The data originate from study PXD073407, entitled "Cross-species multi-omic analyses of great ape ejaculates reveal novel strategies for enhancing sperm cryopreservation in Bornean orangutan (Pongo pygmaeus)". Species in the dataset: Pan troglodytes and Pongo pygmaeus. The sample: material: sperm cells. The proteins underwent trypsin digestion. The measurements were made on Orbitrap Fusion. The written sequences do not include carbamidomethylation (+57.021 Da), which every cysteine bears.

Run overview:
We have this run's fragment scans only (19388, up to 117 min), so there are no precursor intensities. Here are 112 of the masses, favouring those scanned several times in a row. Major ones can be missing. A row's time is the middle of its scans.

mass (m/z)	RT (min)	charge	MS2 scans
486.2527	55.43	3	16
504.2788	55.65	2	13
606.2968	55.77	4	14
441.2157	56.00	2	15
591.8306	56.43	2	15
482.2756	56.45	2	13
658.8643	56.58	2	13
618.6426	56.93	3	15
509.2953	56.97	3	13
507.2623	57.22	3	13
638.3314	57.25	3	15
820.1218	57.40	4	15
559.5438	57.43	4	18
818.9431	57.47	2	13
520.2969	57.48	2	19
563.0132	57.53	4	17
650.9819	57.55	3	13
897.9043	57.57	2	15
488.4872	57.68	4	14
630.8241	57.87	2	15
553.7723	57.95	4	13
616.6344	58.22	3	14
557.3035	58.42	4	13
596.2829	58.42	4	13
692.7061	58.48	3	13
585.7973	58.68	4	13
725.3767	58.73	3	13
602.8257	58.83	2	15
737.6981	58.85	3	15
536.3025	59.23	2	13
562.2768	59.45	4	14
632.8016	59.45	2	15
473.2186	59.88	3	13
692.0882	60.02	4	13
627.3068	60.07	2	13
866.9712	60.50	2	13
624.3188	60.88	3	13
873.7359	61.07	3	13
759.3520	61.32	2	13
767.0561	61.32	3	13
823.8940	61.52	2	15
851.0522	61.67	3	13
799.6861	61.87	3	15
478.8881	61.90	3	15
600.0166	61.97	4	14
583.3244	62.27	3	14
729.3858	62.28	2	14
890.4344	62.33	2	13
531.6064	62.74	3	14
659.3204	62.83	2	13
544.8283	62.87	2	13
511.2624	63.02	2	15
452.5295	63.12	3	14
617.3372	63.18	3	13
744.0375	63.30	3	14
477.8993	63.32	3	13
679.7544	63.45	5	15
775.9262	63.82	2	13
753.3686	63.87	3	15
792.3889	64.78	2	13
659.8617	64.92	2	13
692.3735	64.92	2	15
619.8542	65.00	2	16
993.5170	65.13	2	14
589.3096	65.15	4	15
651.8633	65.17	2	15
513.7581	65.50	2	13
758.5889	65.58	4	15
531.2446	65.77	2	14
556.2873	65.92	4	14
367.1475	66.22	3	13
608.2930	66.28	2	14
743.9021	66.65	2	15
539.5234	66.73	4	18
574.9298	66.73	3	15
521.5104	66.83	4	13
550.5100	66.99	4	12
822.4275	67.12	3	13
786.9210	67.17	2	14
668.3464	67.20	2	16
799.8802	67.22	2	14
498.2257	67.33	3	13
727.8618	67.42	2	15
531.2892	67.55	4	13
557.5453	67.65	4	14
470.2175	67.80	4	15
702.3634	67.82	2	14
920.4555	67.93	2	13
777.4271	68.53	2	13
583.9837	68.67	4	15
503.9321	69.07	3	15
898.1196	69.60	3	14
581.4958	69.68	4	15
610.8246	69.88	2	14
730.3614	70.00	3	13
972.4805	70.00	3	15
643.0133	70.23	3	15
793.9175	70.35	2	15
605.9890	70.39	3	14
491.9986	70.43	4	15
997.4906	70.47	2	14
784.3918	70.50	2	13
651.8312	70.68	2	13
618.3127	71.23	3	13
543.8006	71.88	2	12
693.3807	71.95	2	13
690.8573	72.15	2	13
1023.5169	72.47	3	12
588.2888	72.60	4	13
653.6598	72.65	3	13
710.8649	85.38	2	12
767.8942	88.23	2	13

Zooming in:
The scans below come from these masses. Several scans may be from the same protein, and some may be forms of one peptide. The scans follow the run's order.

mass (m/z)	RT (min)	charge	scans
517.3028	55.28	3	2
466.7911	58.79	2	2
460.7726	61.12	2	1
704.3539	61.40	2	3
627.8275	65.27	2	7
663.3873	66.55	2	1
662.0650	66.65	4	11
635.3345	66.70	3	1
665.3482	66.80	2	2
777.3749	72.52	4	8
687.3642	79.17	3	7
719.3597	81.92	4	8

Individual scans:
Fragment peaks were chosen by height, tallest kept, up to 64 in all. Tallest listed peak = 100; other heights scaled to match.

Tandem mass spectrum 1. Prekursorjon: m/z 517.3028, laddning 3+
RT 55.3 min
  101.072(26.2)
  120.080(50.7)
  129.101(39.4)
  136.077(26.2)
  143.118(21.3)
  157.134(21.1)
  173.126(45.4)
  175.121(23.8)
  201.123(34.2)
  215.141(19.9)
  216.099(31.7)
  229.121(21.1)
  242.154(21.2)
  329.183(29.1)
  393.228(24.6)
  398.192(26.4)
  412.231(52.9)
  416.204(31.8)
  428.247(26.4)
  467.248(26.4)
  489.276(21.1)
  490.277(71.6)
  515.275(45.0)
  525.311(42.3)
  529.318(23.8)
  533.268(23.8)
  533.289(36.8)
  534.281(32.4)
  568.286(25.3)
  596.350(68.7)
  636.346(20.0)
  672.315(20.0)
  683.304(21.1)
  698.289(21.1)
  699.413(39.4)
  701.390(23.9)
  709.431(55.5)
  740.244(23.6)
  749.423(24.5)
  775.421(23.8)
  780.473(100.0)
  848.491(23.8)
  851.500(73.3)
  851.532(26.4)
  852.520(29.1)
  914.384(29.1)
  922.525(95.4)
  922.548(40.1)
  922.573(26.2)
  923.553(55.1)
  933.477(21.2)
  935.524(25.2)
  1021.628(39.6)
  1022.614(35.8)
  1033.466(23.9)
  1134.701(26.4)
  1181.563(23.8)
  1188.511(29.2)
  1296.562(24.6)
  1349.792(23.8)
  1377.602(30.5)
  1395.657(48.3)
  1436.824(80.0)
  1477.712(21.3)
Fragment annotation:
mz,ion
412.231,y3
525.311,y4
596.350,y5
709.431,y6
780.473,y7
851.500,y8
922.548,y9
1021.628,y10
1134.701,y11
1349.792,y13
1436.824,y14
201.123,b2
699.413,b7
129.101,y1-H2O
173.126,a2
329.183,int. SQL
428.247,int. SQLV
101.072,Imm-Q
Sequences that fit:
1. ISSQLVAAALALHQK, 0.99

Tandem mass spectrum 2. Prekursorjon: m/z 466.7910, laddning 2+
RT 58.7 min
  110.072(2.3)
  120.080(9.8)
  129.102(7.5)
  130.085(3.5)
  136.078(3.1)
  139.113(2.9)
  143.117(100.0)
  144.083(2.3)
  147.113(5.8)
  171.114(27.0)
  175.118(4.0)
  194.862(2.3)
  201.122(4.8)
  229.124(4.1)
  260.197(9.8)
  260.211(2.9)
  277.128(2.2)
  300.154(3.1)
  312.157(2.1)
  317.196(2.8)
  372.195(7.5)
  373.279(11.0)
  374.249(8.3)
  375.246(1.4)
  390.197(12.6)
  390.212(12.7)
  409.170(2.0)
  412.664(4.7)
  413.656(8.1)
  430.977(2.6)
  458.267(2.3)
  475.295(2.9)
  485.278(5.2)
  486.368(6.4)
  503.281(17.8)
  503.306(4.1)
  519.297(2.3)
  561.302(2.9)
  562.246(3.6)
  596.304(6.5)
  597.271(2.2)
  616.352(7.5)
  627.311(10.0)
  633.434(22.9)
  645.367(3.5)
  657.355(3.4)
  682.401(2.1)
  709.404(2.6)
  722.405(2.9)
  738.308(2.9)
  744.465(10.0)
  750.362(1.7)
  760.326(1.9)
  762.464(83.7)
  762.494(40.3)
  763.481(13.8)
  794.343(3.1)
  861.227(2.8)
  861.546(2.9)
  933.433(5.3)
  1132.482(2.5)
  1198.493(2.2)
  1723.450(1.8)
Fragment annotation:
mz,ion
147.113,y1
260.197,y2
373.279,y3
486.368,y4
633.434,y5
762.464,y6
861.546,y7
171.114,b2
300.154,b3
129.102,y1-H2O
130.085,y1-NH3
744.465,y6-H2O
143.117,a2
120.080,Imm-F
Sequences that fit:
1. AVEFLLIK, 0.99

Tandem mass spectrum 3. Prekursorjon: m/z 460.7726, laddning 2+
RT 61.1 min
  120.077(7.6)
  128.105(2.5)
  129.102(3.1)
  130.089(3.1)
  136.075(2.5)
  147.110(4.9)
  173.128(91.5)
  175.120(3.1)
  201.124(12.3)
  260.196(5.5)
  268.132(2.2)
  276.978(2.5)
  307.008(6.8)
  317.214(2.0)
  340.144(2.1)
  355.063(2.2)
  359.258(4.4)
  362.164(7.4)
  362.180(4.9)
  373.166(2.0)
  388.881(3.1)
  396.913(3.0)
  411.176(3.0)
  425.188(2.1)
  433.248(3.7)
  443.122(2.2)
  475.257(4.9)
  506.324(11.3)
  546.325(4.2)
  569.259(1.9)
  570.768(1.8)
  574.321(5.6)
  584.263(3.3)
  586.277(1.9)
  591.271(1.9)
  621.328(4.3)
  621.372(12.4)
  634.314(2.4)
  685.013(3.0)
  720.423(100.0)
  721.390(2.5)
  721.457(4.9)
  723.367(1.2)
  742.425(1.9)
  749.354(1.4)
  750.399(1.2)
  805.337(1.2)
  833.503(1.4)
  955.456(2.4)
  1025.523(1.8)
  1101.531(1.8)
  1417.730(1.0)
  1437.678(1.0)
Fragment annotation:
mz,ion
147.110,y1
260.196,y2
359.258,y3
506.324,y4
621.372,y5
720.423,y6
833.503,y7
201.124,b2
129.102,y1-H2O
130.089,y1-NH3
173.128,a2
120.077,Imm-F
Sequences that fit:
1. SIVDFVLK, 0.99

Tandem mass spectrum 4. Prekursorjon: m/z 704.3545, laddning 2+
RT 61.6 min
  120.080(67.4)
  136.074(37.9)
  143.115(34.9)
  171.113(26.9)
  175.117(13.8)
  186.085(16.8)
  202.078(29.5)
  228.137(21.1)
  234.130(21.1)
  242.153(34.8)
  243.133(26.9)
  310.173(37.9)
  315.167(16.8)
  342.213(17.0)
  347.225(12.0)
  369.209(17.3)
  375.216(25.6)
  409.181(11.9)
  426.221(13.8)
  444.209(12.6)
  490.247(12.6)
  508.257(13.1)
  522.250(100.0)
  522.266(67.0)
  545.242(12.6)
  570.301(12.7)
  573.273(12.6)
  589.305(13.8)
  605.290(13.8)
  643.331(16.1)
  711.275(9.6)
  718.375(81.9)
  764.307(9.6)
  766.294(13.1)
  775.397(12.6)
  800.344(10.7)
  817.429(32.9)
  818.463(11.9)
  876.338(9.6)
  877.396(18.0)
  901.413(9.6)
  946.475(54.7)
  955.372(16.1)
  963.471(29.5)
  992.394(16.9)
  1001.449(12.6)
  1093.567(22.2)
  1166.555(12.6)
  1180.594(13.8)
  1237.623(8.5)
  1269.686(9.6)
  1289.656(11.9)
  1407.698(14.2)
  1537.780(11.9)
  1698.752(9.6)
Fragment annotation:
mz,ion
310.173,y2
522.250,y4
718.375,y6
817.429,y7
946.475,y8
1093.567,y9
202.078,b3
315.167,b4
573.273,b6-H2O
1407.698,p
120.080,Imm-F
136.074,Imm-Y
Sequences that fit:
1. SGGLFEVPVPDYK, 0.99

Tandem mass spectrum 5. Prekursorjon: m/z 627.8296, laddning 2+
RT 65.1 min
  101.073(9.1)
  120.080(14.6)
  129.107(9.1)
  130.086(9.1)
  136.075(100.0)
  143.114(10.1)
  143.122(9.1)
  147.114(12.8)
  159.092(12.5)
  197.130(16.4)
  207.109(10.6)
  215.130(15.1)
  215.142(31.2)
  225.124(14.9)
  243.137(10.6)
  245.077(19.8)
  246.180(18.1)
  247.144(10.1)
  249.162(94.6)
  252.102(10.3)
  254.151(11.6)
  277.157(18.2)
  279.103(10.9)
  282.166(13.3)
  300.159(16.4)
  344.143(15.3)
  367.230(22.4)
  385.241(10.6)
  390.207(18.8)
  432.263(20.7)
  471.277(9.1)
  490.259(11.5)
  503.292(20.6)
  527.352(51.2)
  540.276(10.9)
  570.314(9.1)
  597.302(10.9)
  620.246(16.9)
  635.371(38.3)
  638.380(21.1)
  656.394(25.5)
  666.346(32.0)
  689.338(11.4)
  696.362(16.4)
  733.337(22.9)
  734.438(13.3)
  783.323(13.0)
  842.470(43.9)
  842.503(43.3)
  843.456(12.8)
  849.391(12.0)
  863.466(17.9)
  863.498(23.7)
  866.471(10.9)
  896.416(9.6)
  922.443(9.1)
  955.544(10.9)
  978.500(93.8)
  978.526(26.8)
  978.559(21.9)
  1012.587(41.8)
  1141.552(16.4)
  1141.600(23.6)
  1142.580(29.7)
Fragment annotation:
mz,ion
147.114,y1
246.180,y2
635.371,y5
734.438,y6
863.498,y7
978.526,y8
1141.600,y9
277.157,b2
896.416,b7
130.086,y1-NH3
471.277,y4-NH3
249.162,a2
390.207,int. FEL
120.080,Imm-F
136.075,Imm-Y
Sequences that fit:
1. IYDEVFELVK, 0.99

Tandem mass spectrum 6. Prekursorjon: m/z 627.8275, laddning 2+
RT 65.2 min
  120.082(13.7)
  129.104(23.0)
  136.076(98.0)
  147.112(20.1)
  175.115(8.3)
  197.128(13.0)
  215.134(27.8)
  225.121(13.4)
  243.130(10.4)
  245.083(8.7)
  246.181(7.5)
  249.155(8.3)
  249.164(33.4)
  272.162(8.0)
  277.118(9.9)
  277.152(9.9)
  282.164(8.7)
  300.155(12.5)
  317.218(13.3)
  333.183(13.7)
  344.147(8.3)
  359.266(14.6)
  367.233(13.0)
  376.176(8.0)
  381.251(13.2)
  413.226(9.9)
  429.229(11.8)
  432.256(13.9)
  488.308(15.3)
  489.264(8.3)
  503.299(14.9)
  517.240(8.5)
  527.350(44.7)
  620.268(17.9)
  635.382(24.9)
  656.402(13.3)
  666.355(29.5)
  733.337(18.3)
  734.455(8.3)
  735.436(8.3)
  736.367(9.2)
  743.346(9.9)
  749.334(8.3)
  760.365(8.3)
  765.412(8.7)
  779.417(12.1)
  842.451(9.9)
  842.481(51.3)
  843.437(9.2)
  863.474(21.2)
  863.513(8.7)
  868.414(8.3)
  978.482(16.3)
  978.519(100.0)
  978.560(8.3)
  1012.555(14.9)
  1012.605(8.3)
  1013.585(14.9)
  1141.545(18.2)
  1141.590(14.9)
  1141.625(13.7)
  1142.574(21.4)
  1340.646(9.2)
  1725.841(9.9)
The same precursor as scan 5 and at about the same time. The peaks in common include that scan's b2, y1, y2, y5, y6, y8 and y9.
Fragment annotation:
mz,ion
147.112,y1
246.181,y2
359.266,y3
488.308,y4
635.382,y5
734.455,y6
863.474,y7
978.519,y8
1141.590,y9
277.152,b2
129.104,y1-H2O
249.164,a2
344.147,int. DEV
120.082,Imm-F
136.076,Imm-Y
Sequences that fit:
1. IYDEVFELVK, 0.99

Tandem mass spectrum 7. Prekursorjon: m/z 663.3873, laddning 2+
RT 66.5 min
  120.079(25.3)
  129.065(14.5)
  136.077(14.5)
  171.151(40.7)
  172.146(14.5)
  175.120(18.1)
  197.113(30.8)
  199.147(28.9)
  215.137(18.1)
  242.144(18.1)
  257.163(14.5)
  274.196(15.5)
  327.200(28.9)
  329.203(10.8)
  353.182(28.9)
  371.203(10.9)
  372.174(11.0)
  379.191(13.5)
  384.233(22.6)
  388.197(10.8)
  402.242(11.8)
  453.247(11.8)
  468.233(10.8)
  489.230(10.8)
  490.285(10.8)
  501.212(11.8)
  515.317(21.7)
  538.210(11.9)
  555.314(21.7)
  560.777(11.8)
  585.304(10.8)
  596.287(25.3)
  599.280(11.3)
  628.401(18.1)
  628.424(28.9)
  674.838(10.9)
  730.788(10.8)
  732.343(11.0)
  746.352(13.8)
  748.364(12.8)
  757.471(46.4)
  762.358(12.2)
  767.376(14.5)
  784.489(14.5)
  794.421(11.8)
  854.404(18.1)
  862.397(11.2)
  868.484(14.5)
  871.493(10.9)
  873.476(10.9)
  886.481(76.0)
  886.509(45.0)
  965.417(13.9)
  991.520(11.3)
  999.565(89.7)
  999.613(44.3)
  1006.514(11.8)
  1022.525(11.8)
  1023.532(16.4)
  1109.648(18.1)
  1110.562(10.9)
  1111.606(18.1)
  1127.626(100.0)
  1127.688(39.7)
Fragment annotation:
mz,ion
175.120,y1
402.242,y3
628.424,y5
757.471,y6
886.509,y7
999.565,y8
1127.626,y9
199.147,b2
327.200,b3
257.163,y2-NH3
868.484,y7-H2O
1109.648,y9-H2O
555.314,y9-H2O++
794.421,b7-NH3
171.151,a2
Sequences that fit:
1. VVQLEELLQVR, 0.99

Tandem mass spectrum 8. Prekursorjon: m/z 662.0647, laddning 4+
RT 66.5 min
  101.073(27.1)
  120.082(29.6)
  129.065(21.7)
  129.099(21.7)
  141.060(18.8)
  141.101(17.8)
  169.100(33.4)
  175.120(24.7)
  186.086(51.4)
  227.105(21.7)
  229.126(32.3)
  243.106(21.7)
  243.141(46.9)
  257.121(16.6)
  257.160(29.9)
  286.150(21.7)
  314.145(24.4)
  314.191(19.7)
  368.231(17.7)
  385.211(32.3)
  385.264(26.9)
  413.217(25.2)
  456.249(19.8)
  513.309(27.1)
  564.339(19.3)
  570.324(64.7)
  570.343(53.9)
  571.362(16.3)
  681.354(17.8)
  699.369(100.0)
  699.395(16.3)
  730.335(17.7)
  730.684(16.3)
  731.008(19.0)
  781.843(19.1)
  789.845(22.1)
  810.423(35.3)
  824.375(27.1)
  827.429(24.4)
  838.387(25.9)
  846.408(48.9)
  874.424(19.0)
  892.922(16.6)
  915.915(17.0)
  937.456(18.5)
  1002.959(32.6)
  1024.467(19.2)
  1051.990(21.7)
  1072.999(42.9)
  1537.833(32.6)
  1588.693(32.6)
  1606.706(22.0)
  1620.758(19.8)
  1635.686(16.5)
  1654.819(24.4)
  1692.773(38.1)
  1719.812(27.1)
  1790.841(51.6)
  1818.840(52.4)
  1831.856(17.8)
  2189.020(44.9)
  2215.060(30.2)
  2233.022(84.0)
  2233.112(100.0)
Fragment annotation: none
Sequences that fit: none found

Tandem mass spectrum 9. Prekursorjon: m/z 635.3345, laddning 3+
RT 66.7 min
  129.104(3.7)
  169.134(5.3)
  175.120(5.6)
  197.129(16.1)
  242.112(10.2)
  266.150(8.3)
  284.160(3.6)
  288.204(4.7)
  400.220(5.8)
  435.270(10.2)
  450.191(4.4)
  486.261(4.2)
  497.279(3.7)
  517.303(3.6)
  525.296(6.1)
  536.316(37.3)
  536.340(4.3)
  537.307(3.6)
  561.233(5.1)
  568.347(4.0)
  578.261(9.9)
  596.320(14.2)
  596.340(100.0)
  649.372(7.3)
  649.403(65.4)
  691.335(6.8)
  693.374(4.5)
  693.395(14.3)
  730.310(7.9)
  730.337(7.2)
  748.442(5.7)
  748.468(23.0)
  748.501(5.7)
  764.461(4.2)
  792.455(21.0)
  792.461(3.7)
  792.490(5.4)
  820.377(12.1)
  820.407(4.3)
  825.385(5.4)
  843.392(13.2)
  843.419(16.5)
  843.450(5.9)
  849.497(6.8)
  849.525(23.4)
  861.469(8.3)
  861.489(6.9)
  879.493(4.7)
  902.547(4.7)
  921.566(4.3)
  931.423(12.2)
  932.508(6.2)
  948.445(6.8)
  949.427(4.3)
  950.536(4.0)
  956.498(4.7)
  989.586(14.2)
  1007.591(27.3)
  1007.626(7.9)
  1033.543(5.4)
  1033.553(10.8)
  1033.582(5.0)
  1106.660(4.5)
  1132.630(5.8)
Fragment annotation: none
Sequences that fit: unassigned

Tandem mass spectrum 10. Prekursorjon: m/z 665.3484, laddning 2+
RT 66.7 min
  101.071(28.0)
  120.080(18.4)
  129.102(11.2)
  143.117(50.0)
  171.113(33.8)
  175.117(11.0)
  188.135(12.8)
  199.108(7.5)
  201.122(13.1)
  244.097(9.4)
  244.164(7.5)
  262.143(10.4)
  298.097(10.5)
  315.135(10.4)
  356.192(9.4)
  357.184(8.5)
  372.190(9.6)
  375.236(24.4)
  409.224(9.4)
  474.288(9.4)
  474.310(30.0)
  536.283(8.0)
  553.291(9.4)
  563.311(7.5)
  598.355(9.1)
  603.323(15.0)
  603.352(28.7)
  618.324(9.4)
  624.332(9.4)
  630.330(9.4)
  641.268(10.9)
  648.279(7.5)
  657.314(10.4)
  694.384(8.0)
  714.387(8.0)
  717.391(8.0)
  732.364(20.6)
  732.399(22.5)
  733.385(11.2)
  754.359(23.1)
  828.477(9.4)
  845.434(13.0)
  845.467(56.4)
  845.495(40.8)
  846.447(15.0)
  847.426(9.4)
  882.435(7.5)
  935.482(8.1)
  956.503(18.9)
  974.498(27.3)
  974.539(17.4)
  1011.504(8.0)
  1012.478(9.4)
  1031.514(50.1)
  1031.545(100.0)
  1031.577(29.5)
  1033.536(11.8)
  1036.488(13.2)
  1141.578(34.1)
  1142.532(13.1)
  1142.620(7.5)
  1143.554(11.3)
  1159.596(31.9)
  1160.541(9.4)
Fragment annotation:
mz,ion
175.117,y1
375.236,y3
474.310,y4
603.352,y5
732.399,y6
845.467,y7
974.498,y8
1031.545,y9
1159.596,y10
171.113,b2
356.192,b4
714.387,y6-H2O
956.503,y8-H2O
1141.578,y10-H2O
143.117,a2
201.122,int. LS
101.071,Imm-Q
Sequences that fit:
1. GLQGEIEEVLSR, 0.99

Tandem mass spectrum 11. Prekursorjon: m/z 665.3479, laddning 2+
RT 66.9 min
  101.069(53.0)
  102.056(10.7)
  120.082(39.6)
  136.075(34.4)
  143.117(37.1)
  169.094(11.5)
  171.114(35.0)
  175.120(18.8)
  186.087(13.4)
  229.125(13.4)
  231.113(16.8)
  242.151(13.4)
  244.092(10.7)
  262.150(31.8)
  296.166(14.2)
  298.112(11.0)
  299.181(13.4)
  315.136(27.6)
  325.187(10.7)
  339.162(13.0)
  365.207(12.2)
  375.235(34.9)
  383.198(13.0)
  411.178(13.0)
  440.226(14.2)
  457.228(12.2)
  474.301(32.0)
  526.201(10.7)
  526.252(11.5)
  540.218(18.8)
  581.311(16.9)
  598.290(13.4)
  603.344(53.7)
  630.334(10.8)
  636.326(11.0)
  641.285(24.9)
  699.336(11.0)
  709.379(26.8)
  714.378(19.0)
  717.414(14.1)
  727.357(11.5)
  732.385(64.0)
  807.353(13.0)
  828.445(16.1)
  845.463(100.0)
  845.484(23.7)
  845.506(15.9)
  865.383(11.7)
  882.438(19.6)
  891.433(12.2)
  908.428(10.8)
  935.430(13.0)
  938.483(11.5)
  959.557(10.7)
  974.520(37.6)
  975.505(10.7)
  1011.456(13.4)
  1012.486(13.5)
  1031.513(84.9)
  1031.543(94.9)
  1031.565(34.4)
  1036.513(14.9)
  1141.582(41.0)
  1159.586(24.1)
The same precursor as scan 10 and at about the same time. The peaks in common include scan 10's y1, y3, y4, y5, y6, y7, y9 and y10.
Fragment annotation:
mz,ion
175.120,y1
262.150,y2
375.235,y3
474.301,y4
603.344,y5
732.385,y6
845.463,y7
974.520,y8
1031.543,y9
1159.586,y10
171.114,b2
727.357,b7
714.378,y6-H2O
828.445,y7-NH3
1141.582,y10-H2O
339.162,b4-NH3
143.117,a2
186.087,int. QG
242.151,int. LQ
101.069,Imm-Q
102.056,Imm-E
Sequences that fit:
1. GLQGEIEEVLSR, 0.99

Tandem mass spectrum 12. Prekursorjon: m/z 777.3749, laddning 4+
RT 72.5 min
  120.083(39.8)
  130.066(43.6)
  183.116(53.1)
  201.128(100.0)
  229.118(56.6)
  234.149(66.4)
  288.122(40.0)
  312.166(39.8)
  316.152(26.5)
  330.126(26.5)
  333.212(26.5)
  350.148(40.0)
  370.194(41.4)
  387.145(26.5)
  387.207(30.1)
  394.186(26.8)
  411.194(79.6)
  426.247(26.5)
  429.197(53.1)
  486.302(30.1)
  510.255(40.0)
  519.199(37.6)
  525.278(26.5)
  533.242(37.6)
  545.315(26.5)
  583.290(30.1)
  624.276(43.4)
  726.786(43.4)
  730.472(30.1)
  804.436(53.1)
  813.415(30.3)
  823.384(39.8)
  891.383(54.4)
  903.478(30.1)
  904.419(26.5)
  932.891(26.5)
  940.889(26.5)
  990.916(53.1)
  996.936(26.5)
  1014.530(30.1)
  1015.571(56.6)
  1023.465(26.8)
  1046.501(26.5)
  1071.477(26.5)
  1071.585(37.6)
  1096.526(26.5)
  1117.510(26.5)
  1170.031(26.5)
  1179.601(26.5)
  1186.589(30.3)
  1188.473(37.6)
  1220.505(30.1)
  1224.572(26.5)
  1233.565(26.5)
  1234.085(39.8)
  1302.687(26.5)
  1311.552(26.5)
Fragment annotation:
mz,ion
234.149,y2
333.212,y3
804.436,y8
903.478,y18++
1233.565,y23++
229.118,b2
429.197,b4
891.383,b8
1188.473,b10
1224.572,y23-H2O++
411.194,b4-H2O
510.255,b5-H2O
120.083,Imm-F
Sequences that fit:
1. EVEAVIPDHCIFASNTSALPISEIAAVSK plus a calcium ion in place of two protons (+37.947 Da), site not determined, 0.40

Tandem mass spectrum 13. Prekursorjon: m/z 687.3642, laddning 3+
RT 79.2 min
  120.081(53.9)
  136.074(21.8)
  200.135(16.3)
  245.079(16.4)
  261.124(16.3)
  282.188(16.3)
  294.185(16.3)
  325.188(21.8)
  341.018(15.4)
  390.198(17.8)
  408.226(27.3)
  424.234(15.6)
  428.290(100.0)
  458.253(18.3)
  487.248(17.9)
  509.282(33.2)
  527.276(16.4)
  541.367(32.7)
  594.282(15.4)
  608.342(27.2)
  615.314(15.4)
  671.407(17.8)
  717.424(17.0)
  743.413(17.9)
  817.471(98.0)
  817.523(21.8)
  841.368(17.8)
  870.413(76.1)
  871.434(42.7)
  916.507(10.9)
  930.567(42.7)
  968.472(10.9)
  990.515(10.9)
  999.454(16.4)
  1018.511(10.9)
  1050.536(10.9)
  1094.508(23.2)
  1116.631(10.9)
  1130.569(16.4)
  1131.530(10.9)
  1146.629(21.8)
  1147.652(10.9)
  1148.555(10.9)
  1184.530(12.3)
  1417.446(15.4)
Fragment annotation:
mz,ion
428.290,y4
541.367,y5
817.471,y7
930.567,y8
325.188,b3
527.276,b5
870.413,b8
916.507,y16-NH3++
408.226,b4-H2O
608.342,b6-H2O
261.124,int. PY
390.198,int. LFE
120.081,Imm-F
136.074,Imm-Y
Sequences that fit:
1. NPLTTVEDPYLFELPALK, 0.90

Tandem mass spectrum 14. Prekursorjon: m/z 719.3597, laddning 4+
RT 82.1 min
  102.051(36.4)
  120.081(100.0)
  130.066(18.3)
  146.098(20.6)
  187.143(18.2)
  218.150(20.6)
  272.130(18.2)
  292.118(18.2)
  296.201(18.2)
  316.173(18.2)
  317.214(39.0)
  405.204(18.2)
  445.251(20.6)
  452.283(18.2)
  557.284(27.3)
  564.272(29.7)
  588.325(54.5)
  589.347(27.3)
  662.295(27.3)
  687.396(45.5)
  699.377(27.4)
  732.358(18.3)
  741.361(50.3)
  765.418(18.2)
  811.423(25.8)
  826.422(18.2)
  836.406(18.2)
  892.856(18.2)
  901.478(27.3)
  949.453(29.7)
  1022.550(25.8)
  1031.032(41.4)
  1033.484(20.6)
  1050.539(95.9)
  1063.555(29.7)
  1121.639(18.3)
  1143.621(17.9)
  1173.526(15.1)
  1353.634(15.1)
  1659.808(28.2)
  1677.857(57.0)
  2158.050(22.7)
Fragment annotation:
mz,ion
218.150,y2
317.214,y3
588.325,y6
687.396,y7
1353.634,y13
741.361,y15++
1677.857,y17
1050.539,b10
732.358,y15-H2O++
1659.808,y17-H2O
1022.550,a10
120.081,Imm-F
Sequences that fit:
1. KLDSLTTSFGFPVGAATLVDEVGVDVAK, carrying a calcium ion in place of two protons (+37.947 Da) at an undetermined site, 0.40

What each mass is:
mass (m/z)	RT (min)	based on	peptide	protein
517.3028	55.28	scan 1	ISSQLVAAALALHQK	DNAH17
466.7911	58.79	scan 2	AVEFLLIK	DNAH17
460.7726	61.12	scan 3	SIVDFVLK	DNAH7
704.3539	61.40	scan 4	SGGLFEVPVPDYK	DNAH17
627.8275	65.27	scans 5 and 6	IYDEVFELVK	DNAH17
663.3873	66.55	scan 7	VVQLEELLQVR	DNAH17
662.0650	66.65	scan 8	unknown	-
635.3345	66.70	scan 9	unknown	-
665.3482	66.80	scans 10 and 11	GLQGEIEEVLSR	DNAH17
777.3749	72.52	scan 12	EVEAVIPDHCIFASNTSALPISEIAAVSK, carrying a calcium ion in place of two protons (+37.947 Da) at an undetermined site (only a guess)	HADHA, if the peptide is right
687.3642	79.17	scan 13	NPLTTVEDPYLFELPALK	LRRC37B isoform 1 (A0A2J8LIS4)
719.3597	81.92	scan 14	KLDSLTTSFGFPVGAATLVDEVGVDVAK with a calcium ion in place of two protons (+37.947 Da) (unlocalised) (only a guess)	HADHA, if the peptide is right

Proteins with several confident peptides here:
- Scans 1, 2, 4, 5, 6, 7, 10 and 11: 6 peptides of Dynein axonemal heavy chain 17 (DNAH17, A0A2I3TJ66). These scans cover residues 361-372, 460-469, 733-740, 1255-1267, 2111-2121 and 2624-2638 of its 4462 residues.